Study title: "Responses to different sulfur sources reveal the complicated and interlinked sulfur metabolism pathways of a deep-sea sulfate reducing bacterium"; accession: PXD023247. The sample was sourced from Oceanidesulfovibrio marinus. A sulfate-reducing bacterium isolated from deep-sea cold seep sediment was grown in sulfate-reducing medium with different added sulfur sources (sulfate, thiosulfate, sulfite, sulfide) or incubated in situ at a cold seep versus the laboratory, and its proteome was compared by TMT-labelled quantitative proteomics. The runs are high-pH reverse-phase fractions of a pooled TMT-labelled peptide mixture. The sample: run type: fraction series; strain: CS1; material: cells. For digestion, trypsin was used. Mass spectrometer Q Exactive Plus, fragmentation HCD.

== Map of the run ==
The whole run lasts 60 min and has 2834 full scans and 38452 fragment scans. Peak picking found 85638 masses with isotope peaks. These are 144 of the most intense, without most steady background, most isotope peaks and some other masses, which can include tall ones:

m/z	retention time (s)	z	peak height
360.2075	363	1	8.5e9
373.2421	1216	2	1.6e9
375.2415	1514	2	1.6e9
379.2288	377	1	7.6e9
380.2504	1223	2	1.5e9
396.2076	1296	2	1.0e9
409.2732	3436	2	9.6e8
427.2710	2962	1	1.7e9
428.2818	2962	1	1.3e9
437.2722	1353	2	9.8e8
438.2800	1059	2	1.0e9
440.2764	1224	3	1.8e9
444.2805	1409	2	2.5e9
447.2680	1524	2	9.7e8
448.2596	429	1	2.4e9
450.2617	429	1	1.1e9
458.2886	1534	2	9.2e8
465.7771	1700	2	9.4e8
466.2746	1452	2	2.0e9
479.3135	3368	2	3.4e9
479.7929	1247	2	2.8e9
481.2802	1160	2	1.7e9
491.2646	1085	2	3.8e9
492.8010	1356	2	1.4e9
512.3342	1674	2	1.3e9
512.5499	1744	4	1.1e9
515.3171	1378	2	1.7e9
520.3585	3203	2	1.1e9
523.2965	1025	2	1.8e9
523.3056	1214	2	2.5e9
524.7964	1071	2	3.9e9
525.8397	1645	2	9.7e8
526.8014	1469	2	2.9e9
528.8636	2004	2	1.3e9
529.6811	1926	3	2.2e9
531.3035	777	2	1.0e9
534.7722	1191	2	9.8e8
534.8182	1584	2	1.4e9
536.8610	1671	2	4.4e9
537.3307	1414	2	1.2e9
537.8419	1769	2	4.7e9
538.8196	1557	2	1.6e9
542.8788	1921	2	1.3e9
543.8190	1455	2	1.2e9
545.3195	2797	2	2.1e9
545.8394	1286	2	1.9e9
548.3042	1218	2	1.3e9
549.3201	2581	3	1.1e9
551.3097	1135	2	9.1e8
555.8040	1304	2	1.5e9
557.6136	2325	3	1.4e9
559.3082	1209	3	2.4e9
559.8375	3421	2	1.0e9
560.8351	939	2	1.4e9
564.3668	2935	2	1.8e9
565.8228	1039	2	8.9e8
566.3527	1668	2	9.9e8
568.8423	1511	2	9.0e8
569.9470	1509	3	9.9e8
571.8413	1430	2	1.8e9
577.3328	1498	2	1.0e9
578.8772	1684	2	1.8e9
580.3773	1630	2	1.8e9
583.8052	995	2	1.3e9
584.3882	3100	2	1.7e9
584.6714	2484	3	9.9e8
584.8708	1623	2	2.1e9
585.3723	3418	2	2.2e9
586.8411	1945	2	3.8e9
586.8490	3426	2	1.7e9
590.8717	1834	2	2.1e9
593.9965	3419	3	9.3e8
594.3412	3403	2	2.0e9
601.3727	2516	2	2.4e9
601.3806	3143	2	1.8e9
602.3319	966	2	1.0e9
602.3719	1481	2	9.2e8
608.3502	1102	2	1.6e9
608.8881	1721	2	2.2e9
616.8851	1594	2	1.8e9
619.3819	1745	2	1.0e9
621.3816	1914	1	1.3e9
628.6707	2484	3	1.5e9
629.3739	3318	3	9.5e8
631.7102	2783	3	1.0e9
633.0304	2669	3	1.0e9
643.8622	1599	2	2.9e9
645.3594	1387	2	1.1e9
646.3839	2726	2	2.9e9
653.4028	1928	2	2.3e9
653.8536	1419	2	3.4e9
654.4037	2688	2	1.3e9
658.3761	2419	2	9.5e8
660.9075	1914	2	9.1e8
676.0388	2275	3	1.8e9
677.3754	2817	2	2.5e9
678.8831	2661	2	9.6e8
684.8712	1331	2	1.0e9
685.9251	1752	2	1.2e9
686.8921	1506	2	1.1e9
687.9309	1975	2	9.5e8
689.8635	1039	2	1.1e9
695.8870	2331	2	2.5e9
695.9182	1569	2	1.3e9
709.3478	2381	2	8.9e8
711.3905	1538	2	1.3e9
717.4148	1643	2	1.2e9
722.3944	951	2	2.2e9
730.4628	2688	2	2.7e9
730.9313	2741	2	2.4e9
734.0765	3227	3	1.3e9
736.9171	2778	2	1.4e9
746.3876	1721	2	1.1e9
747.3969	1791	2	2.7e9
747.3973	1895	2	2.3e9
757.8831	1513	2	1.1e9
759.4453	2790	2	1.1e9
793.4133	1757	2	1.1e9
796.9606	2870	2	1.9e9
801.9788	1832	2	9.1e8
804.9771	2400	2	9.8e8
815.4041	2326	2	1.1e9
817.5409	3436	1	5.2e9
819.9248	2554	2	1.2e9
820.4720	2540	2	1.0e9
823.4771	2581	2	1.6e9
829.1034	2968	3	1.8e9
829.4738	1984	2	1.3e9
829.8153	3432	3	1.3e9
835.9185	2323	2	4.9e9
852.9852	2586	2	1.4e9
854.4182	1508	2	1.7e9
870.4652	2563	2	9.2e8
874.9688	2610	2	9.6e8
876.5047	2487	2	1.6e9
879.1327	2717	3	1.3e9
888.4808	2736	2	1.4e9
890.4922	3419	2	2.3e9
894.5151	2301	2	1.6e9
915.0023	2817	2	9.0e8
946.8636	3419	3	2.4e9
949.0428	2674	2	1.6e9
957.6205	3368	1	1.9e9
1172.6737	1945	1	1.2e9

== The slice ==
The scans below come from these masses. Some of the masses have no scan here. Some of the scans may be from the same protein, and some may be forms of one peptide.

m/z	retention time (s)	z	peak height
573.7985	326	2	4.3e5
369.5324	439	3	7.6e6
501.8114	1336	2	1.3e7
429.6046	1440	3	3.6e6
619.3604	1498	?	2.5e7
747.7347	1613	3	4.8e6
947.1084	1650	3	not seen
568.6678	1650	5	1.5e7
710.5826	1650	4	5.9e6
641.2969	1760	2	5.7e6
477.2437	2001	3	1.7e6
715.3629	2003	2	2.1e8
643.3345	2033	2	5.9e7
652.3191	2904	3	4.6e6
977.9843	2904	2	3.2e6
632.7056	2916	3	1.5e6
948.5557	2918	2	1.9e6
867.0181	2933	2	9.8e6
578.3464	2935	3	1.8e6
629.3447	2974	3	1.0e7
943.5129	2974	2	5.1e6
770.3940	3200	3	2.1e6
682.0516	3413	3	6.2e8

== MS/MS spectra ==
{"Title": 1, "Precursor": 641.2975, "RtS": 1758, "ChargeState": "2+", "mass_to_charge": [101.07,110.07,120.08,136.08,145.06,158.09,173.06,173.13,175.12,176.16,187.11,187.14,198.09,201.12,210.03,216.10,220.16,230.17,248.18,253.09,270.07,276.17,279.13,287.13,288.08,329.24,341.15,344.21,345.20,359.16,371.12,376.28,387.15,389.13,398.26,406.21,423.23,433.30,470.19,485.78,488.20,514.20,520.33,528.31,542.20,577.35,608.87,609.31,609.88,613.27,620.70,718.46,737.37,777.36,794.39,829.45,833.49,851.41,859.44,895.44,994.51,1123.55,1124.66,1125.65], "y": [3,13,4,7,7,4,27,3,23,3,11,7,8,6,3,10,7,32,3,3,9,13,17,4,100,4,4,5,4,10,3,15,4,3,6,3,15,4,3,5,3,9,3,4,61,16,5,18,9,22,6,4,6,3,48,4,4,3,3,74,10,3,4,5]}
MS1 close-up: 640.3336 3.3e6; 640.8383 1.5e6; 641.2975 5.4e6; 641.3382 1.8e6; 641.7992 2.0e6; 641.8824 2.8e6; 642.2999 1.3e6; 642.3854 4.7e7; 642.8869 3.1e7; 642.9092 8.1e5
What each peak is: y1 = 175.12, y2 = 276.17, y3 = 423.23, y4 = 609.31, y5 = 737.37, y6 = 794.39, y7 = 895.44, y8 = 994.51, b2 = 173.06, b3 = 288.08, b4 = 387.15, b5 = 488.20, y1-NH3 = 158.09, y3-NH3 = 406.21, y6-NH3 = 777.36, b3-H2O = 270.07, b5-H2O = 470.19, a2 = 145.06, a4 = 359.16, internal-VT-CO = 173.13, internal-VT = 201.12, internal-TGQ = 287.13, immonium Q = 101.07, immonium F = 120.08
Call: DGDVTGQWFTR
Reliability: 0.99

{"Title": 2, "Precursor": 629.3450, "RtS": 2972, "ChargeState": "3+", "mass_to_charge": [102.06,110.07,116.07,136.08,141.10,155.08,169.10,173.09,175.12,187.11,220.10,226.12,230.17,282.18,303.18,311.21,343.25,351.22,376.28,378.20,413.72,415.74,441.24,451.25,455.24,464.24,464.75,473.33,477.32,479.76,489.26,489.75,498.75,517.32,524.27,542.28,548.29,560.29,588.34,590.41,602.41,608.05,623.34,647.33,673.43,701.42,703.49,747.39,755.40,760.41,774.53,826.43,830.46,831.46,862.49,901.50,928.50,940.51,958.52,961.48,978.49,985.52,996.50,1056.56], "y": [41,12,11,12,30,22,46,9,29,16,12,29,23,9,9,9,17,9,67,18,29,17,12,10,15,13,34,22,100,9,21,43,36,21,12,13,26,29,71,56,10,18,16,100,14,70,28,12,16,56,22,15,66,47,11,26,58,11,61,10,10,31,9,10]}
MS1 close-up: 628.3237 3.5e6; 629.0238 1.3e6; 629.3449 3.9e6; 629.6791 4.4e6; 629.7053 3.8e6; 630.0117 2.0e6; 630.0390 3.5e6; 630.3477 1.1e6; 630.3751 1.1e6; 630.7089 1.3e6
What each peak is: y1 = 175.12, y2 = 303.18, y3 = 489.26, y4 = 560.29, y5 = 647.33, y6 = 760.41, y8 = 928.50, y8++ = 464.75, y9 = 985.52, y10 = 1056.56, b1 = 343.25, b4 = 588.34, b5 = 701.42, b6 = 830.46, b7 = 901.50, b8 = 958.52, y4-H2O = 542.28, b8-H2O = 940.51, a5 = 673.43, precursor-H2O+++ = 623.34, internal-PA-CO = 141.10, internal-GP = 155.08, internal-PA = 169.10, internal-AGP = 226.12, internal-PAL = 282.18, immonium E = 102.06, cleaved tag = 230.17
Call: [+229.1629]-LMGGLEAGPALSAWQR
Reliability: 0.99

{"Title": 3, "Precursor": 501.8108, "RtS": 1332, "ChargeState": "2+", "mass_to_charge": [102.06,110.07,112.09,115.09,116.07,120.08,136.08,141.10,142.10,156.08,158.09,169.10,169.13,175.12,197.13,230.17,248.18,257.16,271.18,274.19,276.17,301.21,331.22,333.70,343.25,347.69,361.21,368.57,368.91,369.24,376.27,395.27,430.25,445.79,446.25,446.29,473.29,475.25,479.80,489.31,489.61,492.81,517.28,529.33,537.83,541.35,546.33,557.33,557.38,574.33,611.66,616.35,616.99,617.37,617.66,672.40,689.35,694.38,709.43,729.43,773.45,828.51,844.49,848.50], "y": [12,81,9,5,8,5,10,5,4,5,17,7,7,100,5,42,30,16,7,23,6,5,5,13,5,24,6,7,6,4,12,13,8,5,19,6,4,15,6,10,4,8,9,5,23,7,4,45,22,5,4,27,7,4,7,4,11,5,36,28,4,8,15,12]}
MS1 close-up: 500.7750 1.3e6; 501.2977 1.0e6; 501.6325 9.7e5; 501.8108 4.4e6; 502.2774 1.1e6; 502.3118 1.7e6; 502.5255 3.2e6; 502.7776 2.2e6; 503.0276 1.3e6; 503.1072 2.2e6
What each peak is: y1 = 175.12, y2 = 274.19, y5 = 557.38, y6 = 672.40, b1 = 331.22, b2 = 446.25, b3 = 517.28, b4 = 616.35, b5 = 729.43, b6 = 828.51, y1-NH3 = 158.09, y2-NH3 = 257.16, precursor-H2O++ = 492.81, immonium R-NH3 = 112.09, cleaved tag = 230.17
Call: [+229.1629]-TDAVLVR
Reliability: 0.98

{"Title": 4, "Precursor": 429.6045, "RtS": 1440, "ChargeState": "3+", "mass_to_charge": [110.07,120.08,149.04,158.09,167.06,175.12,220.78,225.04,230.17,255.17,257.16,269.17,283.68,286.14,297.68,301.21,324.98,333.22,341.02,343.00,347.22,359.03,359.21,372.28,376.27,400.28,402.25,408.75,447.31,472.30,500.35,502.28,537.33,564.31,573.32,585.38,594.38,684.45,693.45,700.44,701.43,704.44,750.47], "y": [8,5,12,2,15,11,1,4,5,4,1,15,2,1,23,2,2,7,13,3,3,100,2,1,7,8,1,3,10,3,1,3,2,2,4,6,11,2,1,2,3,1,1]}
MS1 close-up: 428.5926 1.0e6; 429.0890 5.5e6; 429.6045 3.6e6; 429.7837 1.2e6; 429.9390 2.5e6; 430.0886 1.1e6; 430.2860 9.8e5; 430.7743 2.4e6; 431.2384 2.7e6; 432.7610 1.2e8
What each peak is: y1 = 376.27, y2 = 447.31, y3 = 594.38, y4 = 693.45, y5 = 750.47, b1 = 301.21, b2 = 400.28, b3 = 537.33, b3++ = 269.17, b4++ = 297.68, b5++ = 347.22, a2 = 372.28, immonium H = 110.07, immonium F = 120.08, cleaved tag = 230.17
Call: [+229.1629]-AVHGVFAK[+229.1629]
Reliability: 0.99

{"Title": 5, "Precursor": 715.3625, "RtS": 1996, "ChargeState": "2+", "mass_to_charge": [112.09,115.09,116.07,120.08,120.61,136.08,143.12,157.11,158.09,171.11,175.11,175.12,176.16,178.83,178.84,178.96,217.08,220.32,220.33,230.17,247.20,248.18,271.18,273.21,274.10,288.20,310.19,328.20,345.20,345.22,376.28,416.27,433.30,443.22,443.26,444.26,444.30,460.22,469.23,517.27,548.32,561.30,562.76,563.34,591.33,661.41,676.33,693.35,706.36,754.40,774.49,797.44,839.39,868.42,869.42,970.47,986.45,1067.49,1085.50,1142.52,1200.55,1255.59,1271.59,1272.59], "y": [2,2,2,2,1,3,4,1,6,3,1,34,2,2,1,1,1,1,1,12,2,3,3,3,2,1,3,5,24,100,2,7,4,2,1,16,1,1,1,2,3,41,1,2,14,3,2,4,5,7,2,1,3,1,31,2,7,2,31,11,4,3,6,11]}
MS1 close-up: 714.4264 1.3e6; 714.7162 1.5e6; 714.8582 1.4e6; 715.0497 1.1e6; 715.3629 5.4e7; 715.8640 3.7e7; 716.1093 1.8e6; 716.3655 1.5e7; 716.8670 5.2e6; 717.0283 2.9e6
What each peak is: y1 = 175.12, y2 = 288.20, y3 = 345.22, y5 = 561.30, y6 = 676.33, y7 = 839.39, y8 = 986.45, b1 = 345.20, b2 = 444.26, b3 = 591.33, b4 = 754.40, b5 = 869.42, b6 = 970.47, b7 = 1085.50, b8 = 1142.52, b9 = 1255.59, y1-H2O = 157.11, y1-NH3 = 158.09, y2-NH3 = 271.18, y3-NH3 = 328.20, y4-NH3 = 443.22, b7-H2O = 1067.49, a2 = 416.27, a3 = 563.34, precursor-H2O++ = 706.36, internal-GI-CO = 143.12, internal-GI = 171.11, internal-DT = 217.08, internal-TDG = 274.10, immonium R-NH3 = 112.09, immonium F = 120.08, immonium Y = 136.08, cleaved tag = 230.17
Call: [+229.1629]-DVFYDTDGIR
Reliability: 0.99

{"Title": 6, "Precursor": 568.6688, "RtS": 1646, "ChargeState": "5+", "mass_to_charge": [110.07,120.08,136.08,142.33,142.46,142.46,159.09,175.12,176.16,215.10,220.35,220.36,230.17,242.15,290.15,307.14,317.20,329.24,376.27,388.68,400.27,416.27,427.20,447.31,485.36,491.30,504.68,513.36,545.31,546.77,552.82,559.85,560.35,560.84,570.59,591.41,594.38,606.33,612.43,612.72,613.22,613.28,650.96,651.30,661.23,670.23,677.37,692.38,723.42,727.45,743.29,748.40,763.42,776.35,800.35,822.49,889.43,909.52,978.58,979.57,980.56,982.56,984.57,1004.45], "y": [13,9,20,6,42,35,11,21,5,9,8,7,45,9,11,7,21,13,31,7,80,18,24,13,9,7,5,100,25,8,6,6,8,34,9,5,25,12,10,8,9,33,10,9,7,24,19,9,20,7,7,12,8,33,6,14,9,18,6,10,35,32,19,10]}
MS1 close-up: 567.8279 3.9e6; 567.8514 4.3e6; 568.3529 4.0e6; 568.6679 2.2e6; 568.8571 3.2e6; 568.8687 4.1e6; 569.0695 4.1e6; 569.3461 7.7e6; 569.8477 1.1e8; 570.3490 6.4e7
What each peak is: y1 = 175.12, y2 = 290.15, y3 = 427.20, y4 = 613.28, y4++ = 307.14, y5 = 776.35, y5++ = 388.68, y6 = 889.43, y7 = 1004.45, y13++ = 800.35, y18+++ = 743.29, b1 = 329.24, b2 = 400.27, b3 = 513.36, b4 = 612.43, b5 = 727.45, b16+++ = 650.96, a3 = 485.36, immonium H = 110.07, immonium Y = 136.08, immonium W = 159.09, cleaved tag = 230.17
Call: [+229.1629]-VAIVDTDC[+57.0215]HHGDGTQDIYWHDR
Reliability: 0.99

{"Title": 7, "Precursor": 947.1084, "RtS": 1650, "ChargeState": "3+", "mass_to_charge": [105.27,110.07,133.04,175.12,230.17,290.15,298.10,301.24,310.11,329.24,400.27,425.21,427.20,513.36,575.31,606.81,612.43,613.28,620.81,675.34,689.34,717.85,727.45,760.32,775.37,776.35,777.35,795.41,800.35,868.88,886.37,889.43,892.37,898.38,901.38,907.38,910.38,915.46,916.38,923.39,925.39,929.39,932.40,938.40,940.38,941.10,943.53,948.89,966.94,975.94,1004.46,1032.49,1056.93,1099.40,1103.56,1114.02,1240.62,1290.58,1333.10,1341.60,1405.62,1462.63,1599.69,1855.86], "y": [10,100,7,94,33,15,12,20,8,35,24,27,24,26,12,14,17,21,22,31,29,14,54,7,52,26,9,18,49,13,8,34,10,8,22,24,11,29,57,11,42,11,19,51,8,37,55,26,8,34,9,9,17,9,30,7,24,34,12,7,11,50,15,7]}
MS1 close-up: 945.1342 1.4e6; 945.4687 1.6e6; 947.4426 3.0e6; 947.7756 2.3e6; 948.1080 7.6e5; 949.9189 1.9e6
The same neutral mass as scan 6, at another charge and at about the same time. Recurring here: scan 6's y1, y2, y3, y4, y5, y6, y7 and y13++.
What each peak is: y1 = 175.12, y2 = 290.15, y3 = 427.20, y4 = 613.28, y5 = 776.35, y6 = 889.43, y7 = 1004.46, y10 = 1290.58, y11 = 1405.62, y12 = 1462.63, y13 = 1599.69, y13++ = 800.35, y14++ = 868.88, y15++ = 948.89, y17++ = 1056.93, b1 = 329.24, b2 = 400.27, b3 = 513.36, b4 = 612.43, b5 = 727.45, b7 = 943.53, b8 = 1103.56, b9 = 1240.62, b9++ = 620.81, b10++ = 689.34, b11++ = 717.85, b12++ = 775.37, b16++ = 975.94, b17++ = 1032.49, b18++ = 1114.02, b21++ = 1333.10, y15-NH3++ = 940.38, b16-H2O++ = 966.94, a1 = 301.24, precursor-H2O+++ = 941.10, internal-C[+57.0215]H = 298.10, internal-HGD = 310.11, immonium H = 110.07, immonium C(cam) = 133.04, cleaved tag = 230.17
Call: [+229.1629]-VAIVDTDC[+57.0215]HHGDGTQDIYWHDR
Reliability: 0.99

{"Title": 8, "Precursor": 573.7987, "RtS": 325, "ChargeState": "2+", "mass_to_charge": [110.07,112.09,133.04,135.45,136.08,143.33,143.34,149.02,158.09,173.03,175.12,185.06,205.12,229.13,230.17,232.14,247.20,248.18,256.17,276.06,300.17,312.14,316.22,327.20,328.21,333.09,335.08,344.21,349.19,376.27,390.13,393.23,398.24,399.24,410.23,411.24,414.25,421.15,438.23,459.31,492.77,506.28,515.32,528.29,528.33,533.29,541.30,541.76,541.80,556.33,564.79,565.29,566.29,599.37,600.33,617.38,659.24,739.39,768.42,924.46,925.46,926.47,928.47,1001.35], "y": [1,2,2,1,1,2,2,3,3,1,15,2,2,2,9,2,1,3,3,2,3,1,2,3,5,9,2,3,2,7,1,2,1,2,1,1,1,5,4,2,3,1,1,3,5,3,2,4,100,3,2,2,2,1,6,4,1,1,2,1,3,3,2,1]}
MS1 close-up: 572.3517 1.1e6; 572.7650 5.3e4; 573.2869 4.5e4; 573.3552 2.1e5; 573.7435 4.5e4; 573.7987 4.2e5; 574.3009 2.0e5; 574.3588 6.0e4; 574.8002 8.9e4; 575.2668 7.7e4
What each peak is: y1 = 175.12, y2 = 232.14, b1 = 344.21, b4 = 600.33, b6 = 768.42, y1-NH3 = 158.09, y8-CH4SO = 739.39, a1 = 316.22, precursor-CH4SO++ = 541.80, precursor-H2O++ = 564.79, precursor-NH3++ = 565.29, immonium R-NH3 = 112.09, cleaved tag = 230.17
Call: [+229.1629]-NAGQPAM[+15.9949]GR
Reliability: 0.90

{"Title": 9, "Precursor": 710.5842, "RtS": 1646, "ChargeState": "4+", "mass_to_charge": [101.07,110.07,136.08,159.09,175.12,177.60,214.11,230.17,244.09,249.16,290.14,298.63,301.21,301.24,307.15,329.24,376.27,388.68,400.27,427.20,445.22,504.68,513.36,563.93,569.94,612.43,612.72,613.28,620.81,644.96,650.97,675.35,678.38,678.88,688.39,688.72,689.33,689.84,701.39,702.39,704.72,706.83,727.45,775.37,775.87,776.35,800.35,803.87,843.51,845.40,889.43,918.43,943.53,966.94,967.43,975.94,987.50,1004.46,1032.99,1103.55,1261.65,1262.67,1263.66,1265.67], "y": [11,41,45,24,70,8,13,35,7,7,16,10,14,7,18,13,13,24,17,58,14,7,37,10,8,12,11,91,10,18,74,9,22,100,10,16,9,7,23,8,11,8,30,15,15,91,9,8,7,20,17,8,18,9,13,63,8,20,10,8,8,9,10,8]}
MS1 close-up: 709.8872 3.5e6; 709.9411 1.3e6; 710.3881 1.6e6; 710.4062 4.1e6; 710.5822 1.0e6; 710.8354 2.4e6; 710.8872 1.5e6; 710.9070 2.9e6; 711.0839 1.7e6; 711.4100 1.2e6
Same neutral mass as scan 6, at another charge and at about the same time. Recurring here: scan 6's y3, y4, y4++, y5, y5++, y6, y7 and y13++.
What each peak is: y1 = 175.12, y2 = 290.14, y3 = 427.20, y3++ = 214.11, y4 = 613.28, y4++ = 307.15, y5 = 776.35, y5++ = 388.68, y6 = 889.43, y6++ = 445.22, y7 = 1004.46, y13++ = 800.35, b1 = 329.24, b2 = 400.27, b3 = 513.36, b4 = 612.43, b5 = 727.45, b7 = 943.53, b8 = 1103.55, b9++ = 620.81, b12++ = 775.37, b13++ = 803.87, b14+++ = 569.94, b15++ = 918.43, b16++ = 975.94, b16+++ = 650.97, y4-NH3++ = 298.63, b14-H2O++ = 845.40, b16-H2O++ = 966.94, b16-NH3++ = 967.43, a1 = 301.24, internal-QD = 244.09, immonium Q = 101.07, immonium H = 110.07, immonium Y = 136.08, immonium W = 159.09, cleaved tag = 230.17, b12++ isotope = 775.87
Call: [+229.1629]-VAIVDTDC[+57.0215]HHGDGTQDIYWHDR
Reliability: 0.99

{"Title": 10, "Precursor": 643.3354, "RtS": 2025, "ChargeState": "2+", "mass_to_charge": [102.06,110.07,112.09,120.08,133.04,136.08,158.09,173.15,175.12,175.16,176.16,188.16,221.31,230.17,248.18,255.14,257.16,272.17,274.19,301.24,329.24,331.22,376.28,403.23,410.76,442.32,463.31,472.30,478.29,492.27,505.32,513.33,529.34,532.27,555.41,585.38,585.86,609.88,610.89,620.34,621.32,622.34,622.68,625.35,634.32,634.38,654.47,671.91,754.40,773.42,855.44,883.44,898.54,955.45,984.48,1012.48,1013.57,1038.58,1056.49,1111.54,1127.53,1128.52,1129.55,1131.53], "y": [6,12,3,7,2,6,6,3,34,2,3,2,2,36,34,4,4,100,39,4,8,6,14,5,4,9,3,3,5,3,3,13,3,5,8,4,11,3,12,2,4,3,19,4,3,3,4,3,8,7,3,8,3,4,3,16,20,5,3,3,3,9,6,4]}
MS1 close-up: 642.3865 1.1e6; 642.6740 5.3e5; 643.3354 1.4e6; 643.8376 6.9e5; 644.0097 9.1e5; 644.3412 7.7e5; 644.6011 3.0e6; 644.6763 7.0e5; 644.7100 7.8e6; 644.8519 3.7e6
What each peak is: y1 = 175.12, y2 = 274.19, y3 = 403.23, y4 = 532.27, y7 = 955.45, b1 = 331.22, b2 = 478.29, b3 = 625.35, b4 = 754.40, b5 = 883.44, b6 = 1012.48, b7 = 1111.54, y1-NH3 = 158.09, y2-NH3 = 257.16, a5 = 855.44, a6 = 984.48, precursor-H2O++ = 634.32, immonium E = 102.06, immonium R-NH3 = 112.09, immonium F = 120.08, cleaved tag = 230.17
Call: [+229.1629]-TFFEEEVR
Reliability: 0.99

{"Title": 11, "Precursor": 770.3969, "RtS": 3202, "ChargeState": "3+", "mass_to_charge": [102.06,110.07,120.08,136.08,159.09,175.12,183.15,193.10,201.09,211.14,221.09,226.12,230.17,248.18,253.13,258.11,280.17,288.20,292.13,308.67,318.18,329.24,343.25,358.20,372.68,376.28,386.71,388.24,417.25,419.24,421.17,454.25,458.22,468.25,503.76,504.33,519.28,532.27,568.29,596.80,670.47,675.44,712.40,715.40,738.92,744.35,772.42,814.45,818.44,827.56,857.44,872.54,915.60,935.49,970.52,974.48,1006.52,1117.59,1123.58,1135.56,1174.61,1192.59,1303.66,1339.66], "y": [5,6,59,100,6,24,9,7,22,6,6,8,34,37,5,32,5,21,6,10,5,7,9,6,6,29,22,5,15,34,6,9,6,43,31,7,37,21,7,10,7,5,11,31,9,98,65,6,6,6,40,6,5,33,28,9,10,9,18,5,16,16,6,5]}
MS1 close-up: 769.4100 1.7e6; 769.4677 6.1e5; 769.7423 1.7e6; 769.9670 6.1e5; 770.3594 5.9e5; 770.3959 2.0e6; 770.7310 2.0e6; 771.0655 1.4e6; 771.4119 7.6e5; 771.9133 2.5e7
What each peak is: y1 = 175.12, y2 = 288.20, y3 = 417.25, y4 = 532.27, y6 = 744.35, y6++ = 372.68, y7 = 857.44, y8 = 970.52, y9 = 1117.59, y10 = 1174.61, y11 = 1303.66, b2 = 388.24, b3 = 519.28, b5 = 715.40, b6 = 772.42, b7 = 935.49, b8 = 1006.52, b9 = 1135.56, b10 = 1192.59, b11 = 1339.66, internal-LP-CO = 183.15, internal-GY-CO = 193.10, internal-AE = 201.09, internal-LP = 211.14, internal-GY = 221.09, internal-AEG = 258.11, internal-GYA = 292.13, internal-GFL = 318.18, internal-GYAE = 421.17, immonium E = 102.06, immonium F = 120.08, immonium Y = 136.08, cleaved tag = 230.17
Call: [+229.1629]-SAMPVGYAEGFLLPDDEIR
Reliability: 0.99

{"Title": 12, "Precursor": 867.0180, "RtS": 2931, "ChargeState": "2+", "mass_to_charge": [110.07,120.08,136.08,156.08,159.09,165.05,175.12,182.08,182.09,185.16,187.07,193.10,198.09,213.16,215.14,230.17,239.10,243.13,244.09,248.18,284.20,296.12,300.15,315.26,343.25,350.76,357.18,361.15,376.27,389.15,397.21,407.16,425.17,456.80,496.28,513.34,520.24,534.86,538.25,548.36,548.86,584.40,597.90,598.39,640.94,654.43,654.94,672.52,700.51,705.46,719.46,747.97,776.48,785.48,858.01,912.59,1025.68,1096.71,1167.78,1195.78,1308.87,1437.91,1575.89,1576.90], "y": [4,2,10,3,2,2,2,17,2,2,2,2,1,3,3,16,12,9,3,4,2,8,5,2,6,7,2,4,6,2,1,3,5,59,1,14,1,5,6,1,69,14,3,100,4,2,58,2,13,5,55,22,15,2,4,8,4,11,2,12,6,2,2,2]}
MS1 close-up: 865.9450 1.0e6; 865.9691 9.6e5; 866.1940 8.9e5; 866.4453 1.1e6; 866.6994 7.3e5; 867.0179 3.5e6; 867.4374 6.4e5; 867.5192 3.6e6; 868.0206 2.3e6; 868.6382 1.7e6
What each peak is: y1 = 182.08, y2 = 239.10, y3 = 296.12, y4 = 425.17, y5 = 538.25, b1 = 343.25, b2 = 700.51, b4 = 912.59, b5 = 1025.68, b6 = 1096.71, b6++ = 548.86, b7 = 1195.78, b7++ = 598.39, b8 = 1308.87, b8++ = 654.94, b9 = 1437.91, b9++ = 719.46, b10++ = 747.97, b11++ = 776.48, y4-H2O = 407.16, y5-H2O = 520.24, a1 = 315.26, a2 = 672.52, a7 = 1167.78, precursor-H2O++ = 858.01, internal-VL-CO = 185.16, internal-EG = 187.07, internal-VL = 213.16, internal-LE-CO = 215.14, internal-LE = 243.13, internal-EGG = 244.09, internal-IAV = 284.20, internal-DIA = 300.15, internal-LEGG = 357.18, internal-PDIA = 397.21, internal-PDIAV = 496.28, immonium Y = 136.08, cleaved tag = 230.17
Call: [+229.1629]-LK[+229.1629]PDIAVLEGGY
Reliability: 0.99

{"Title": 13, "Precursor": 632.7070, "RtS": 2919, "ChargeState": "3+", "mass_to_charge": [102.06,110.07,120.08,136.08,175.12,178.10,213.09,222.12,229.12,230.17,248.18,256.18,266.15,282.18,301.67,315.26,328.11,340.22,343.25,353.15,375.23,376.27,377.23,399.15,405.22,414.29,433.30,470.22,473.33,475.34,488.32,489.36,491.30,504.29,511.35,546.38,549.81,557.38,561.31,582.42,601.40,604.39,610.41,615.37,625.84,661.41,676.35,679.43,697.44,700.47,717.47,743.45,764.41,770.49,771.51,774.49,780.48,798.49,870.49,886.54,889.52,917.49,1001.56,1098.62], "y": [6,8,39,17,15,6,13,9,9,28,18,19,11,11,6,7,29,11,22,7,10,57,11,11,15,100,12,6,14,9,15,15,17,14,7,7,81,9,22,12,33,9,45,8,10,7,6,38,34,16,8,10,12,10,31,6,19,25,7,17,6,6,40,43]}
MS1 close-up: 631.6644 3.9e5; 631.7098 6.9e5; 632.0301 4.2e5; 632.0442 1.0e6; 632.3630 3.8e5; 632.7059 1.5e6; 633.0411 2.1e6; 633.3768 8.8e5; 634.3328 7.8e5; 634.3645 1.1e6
What each peak is: y1 = 175.12, y3 = 375.23, y4 = 488.32, y5 = 601.40, y6 = 700.47, y7 = 771.51, y8 = 886.54, y9 = 1001.56, y10 = 1098.62, y10++ = 549.81, b1 = 343.25, b2 = 414.29, b3 = 511.35, b4 = 610.41, b5 = 697.44, b6 = 798.49, y2-H2O = 256.18, b5-H2O = 679.43, b6-H2O = 780.48, a1 = 315.26, a4 = 582.42, a6 = 770.49, internal-PN[+0.9840] = 213.09, internal-PN[+0.9840]D = 328.11, internal-PN[+0.9840]DA = 399.15, cleaved tag = 230.17
Call: [+229.1629]-LAPVSTPN[+0.9840]DAVLLTVR
Reliability: 0.90

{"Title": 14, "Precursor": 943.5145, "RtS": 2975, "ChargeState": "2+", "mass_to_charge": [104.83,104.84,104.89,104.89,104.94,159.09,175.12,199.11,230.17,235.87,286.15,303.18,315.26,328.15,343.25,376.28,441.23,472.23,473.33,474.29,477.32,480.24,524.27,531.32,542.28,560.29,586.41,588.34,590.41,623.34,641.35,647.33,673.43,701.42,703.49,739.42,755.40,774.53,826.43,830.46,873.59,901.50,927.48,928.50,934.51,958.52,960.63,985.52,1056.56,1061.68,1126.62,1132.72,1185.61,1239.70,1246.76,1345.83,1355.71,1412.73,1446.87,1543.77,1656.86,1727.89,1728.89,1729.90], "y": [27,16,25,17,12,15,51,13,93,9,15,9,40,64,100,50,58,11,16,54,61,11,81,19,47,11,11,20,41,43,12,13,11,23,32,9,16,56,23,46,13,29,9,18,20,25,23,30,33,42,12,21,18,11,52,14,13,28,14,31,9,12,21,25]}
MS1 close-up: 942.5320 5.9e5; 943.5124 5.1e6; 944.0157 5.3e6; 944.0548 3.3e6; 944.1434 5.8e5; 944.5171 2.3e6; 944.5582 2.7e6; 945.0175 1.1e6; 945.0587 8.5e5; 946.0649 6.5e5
Same neutral mass as scan 2, in a different charge state and at about the same time. Recurring here: scan 2's b8, y1, y2, y4, y5, y8, y9 and y10.
What each peak is: y1 = 175.12, y2 = 303.18, y4 = 560.29, y5 = 647.33, y8 = 928.50, y9 = 985.52, y10 = 1056.56, y11 = 1185.61, y13 = 1355.71, y14 = 1412.73, y15 = 1543.77, b1 = 343.25, b2 = 474.29, b3 = 531.32, b4 = 588.34, b5 = 701.42, b6 = 830.46, b7 = 901.50, b8 = 958.52, b10 = 1126.62, b11 = 1239.70, y2-NH3 = 286.15, y3-NH3 = 472.23, y4-H2O = 542.28, a1 = 315.26, a5 = 673.43, precursor-H2O++ = 934.51, immonium W = 159.09, cleaved tag = 230.17
Call: [+229.1629]-LMGGLEAGPALSAWQR
Reliability: 0.99

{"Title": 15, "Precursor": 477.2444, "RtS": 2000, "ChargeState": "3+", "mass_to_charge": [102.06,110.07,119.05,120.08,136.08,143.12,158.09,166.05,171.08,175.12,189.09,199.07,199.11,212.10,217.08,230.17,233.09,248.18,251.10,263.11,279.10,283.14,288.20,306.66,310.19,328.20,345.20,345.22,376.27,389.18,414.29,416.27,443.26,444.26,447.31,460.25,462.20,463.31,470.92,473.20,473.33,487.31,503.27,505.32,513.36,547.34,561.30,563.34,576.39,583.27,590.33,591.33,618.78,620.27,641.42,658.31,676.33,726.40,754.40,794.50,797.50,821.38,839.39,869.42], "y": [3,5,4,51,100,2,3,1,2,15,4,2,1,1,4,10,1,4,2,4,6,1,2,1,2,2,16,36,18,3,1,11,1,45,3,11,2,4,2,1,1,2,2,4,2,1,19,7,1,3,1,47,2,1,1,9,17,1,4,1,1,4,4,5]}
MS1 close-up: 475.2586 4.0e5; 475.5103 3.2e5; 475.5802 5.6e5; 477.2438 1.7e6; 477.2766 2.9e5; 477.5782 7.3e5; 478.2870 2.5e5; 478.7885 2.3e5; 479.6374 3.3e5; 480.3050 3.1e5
Same neutral mass as scan 5, at another charge and at about the same time. Shared peaks include that scan's b4, b5, y1, y2, y3, y5, y6 and y7.
What each peak is: y1 = 175.12, y2 = 288.20, y3 = 345.22, y4 = 460.25, y5 = 561.30, y6 = 676.33, y7 = 839.39, b1 = 345.20, b2 = 444.26, b3 = 591.33, b4 = 754.40, b5 = 869.42, y1-NH3 = 158.09, y3-NH3 = 328.20, y6-H2O = 658.31, y7-H2O = 821.38, a2 = 416.27, a3 = 563.34, a4 = 726.40, internal-DT-CO = 189.09, internal-DT-H2O = 199.07, internal-DT = 217.08, internal-YD-CO = 251.10, internal-YD = 279.10, immonium F = 120.08, immonium Y = 136.08, cleaved tag = 230.17
Call: [+229.1629]-DVFYDTDGIR
Reliability: 0.99

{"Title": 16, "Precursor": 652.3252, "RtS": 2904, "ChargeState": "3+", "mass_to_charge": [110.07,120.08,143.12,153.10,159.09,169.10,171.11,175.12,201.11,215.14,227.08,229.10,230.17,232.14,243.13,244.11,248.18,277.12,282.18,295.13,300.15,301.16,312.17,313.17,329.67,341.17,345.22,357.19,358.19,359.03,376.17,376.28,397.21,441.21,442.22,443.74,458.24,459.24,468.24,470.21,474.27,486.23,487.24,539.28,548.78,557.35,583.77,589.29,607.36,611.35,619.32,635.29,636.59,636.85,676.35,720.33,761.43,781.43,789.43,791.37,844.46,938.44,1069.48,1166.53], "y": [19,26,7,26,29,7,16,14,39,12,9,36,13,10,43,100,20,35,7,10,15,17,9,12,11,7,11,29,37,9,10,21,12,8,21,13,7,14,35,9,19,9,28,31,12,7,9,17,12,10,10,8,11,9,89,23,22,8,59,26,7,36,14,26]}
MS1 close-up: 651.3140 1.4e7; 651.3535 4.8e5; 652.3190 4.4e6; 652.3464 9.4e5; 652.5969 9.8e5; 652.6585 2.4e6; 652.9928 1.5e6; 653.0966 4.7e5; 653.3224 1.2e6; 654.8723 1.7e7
What each peak is: y1 = 175.12, y2 = 232.14, y3 = 345.22, y4 = 474.27, y5 = 589.29, y6 = 720.33, y7 = 791.37, y8 = 938.44, y9 = 1069.48, y10 = 1166.53, y10++ = 583.77, b5 = 619.32, b6 = 676.35, b7 = 789.43, a7 = 761.43, internal-EIG = 300.15, internal-PMF = 376.17, immonium F = 120.08, cleaved tag = 230.17
Call: [+229.1629]-SSAGSGLPMFAMDEIGR
Reliability: 0.99

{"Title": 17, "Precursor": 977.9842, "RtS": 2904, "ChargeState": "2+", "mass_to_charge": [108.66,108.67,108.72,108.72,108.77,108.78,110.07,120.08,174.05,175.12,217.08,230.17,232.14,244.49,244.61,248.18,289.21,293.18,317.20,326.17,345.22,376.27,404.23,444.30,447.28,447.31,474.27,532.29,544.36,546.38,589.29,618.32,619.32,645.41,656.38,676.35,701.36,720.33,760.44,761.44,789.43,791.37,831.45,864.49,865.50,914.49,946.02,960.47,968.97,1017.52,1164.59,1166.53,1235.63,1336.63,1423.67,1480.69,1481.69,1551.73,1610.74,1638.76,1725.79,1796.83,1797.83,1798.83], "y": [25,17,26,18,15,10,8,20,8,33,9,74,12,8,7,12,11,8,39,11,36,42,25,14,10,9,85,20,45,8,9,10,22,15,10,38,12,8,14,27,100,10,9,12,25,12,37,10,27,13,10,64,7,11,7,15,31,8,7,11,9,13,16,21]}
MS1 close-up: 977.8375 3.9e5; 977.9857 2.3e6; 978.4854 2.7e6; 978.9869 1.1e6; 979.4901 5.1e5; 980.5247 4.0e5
The same neutral mass as scan 16, at another charge and at about the same time. Recurring here: that scan's y1, y2, y3, y4, y5, y6, y7 and y10.
What each peak is: y1 = 175.12, y2 = 232.14, y3 = 345.22, y4 = 474.27, y5 = 589.29, y6 = 720.33, y7 = 791.37, y10 = 1166.53, y12 = 1336.63, y13 = 1423.67, y14 = 1480.69, y15 = 1551.73, y16 = 1638.76, b1 = 317.20, b2 = 404.23, b4 = 532.29, b5 = 619.32, b6 = 676.35, b7 = 789.43, b9 = 1017.52, b10 = 1164.59, b11 = 1235.63, b13 = 1481.69, b14 = 1610.74, a1 = 289.21, a3 = 447.28, a7 = 761.44, precursor-H2O++ = 968.97, immonium F = 120.08, cleaved tag = 230.17
Call: [+229.1629]-SSAGSGLPMFAMDEIGR
Reliability: 0.99

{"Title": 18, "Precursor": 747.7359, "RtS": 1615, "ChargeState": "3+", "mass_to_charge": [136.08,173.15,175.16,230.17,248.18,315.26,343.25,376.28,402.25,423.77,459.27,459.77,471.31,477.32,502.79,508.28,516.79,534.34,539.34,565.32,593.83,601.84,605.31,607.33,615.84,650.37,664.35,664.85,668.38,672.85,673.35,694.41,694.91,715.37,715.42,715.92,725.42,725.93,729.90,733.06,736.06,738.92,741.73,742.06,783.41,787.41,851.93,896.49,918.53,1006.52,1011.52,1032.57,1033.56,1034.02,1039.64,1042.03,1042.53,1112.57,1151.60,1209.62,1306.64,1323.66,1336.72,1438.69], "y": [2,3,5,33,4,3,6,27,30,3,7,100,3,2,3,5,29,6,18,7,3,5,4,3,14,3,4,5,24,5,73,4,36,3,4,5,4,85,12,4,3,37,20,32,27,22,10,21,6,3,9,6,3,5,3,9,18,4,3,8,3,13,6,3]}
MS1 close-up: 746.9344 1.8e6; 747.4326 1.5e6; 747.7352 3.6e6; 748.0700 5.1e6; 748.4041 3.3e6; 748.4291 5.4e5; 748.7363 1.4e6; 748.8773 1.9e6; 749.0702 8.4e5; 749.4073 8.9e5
What each peak is: y1 = 376.28, y2 = 539.34, y3 = 668.38, y4 = 783.41, y5 = 896.49, y6 = 1011.52, y7 = 1112.57, y8 = 1209.62, y8++ = 605.31, y9 = 1323.66, y10 = 1438.69, b3++ = 402.25, b4 = 918.53, b4++ = 459.77, b5 = 1032.57, b5++ = 516.79, b6++ = 565.32, b7++ = 615.84, b8++ = 673.35, b9++ = 729.90, b10++ = 787.41, b11++ = 851.93, y3-H2O = 650.37, y9-NH3 = 1306.64, b5-NH3++ = 508.28, b8-H2O++ = 664.35, b8-NH3++ = 664.85, precursor-H2O+++ = 741.73, precursor-NH3+++ = 742.06, immonium Y = 136.08, cleaved tag = 230.17
Call: [+229.1629]-TK[+229.1629]DDNPTDIDEYK[+229.1629]
Reliability: 0.99

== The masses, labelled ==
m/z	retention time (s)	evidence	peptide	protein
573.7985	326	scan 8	[+229.1629]-NAGQPAM[+15.9949]GR	Amidohydrolase (A0ABX6NFH0)
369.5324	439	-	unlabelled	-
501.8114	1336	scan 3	[+229.1629]-TDAVLVR	Amidohydrolase (A0ABX6NFH0)
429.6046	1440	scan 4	[+229.1629]-AVHGVFAK[+229.1629]	Molybdopterin adenylyltransferase (A0A6P1ZM72)
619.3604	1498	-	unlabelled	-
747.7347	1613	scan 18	[+229.1629]-TK[+229.1629]DDNPTDIDEYK[+229.1629]	Efflux RND transporter permease subunit (A0ABX6NFZ6)
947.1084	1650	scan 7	[+229.1629]-VAIVDTDC[+57.0215]HHGDGTQDIYWHDR	Histone deacetylase (A0A6P1ZJ03)
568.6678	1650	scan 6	[+229.1629]-VAIVDTDC[+57.0215]HHGDGTQDIYWHDR	Histone deacetylase (A0A6P1ZJ03)
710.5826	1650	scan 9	[+229.1629]-VAIVDTDC[+57.0215]HHGDGTQDIYWHDR	Histone deacetylase (A0A6P1ZJ03)
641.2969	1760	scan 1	DGDVTGQWFTR	Histone deacetylase (A0A6P1ZJ03)
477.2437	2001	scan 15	[+229.1629]-DVFYDTDGIR	Histone deacetylase (A0A6P1ZJ03)
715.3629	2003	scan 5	[+229.1629]-DVFYDTDGIR	Histone deacetylase (A0A6P1ZJ03)
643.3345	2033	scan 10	[+229.1629]-TFFEEEVR	Efflux RND transporter permease subunit (A0ABX6NFZ6)
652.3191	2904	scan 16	[+229.1629]-SSAGSGLPMFAMDEIGR	Amidohydrolase (A0ABX6NFH0)
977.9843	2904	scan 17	[+229.1629]-SSAGSGLPMFAMDEIGR	Amidohydrolase (A0ABX6NFH0)
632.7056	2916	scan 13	[+229.1629]-LAPVSTPN[+0.9840]DAVLLTVR	Molybdopterin adenylyltransferase (A0A6P1ZM72)
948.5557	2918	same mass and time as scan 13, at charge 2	[+229.1629]-LAPVSTPN[+0.9840]DAVLLTVR	Molybdopterin adenylyltransferase (A0A6P1ZM72)
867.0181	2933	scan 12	[+229.1629]-LK[+229.1629]PDIAVLEGGY	Histone deacetylase (A0A6P1ZJ03)
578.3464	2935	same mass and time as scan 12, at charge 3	[+229.1629]-LK[+229.1629]PDIAVLEGGY	Histone deacetylase (A0A6P1ZJ03)
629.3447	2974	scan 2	[+229.1629]-LMGGLEAGPALSAWQR	Amidohydrolase (A0ABX6NFH0)
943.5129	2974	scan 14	[+229.1629]-LMGGLEAGPALSAWQR	Amidohydrolase (A0ABX6NFH0)
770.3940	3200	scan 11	[+229.1629]-SAMPVGYAEGFLLPDDEIR	Molybdopterin adenylyltransferase (A0A6P1ZM72)
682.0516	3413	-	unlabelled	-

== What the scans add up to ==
- Scans 1, 5, 6, 7, 9, 12 and 15: 4 peptides of Histone deacetylase (DQK91_07335, A0A6P1ZJ03). These scans cover residues 145-166, 264-275, 340-350 and 353-362 of its 439 residues.
- Scans 2, 3, 8, 14, 16 and 17: 4 peptides of Amidohydrolase (E8L03_07510, A0ABX6NFH0). These scans cover residues 23-29, 161-169, 227-242 and 306-322 of its 538 residues.
- Scans 4, 11 and 13: 3 peptides of Molybdopterin adenylyltransferase (DQK91_01535, A0A6P1ZM72). These scans cover residues 16-31, 46-53 and 102-120 of its 234 residues.
- Scans 10 and 18: 2 peptides of Efflux RND transporter permease subunit (E8L03_08480, A0ABX6NFZ6). These scans cover residues 144-164 of its 1060 residues.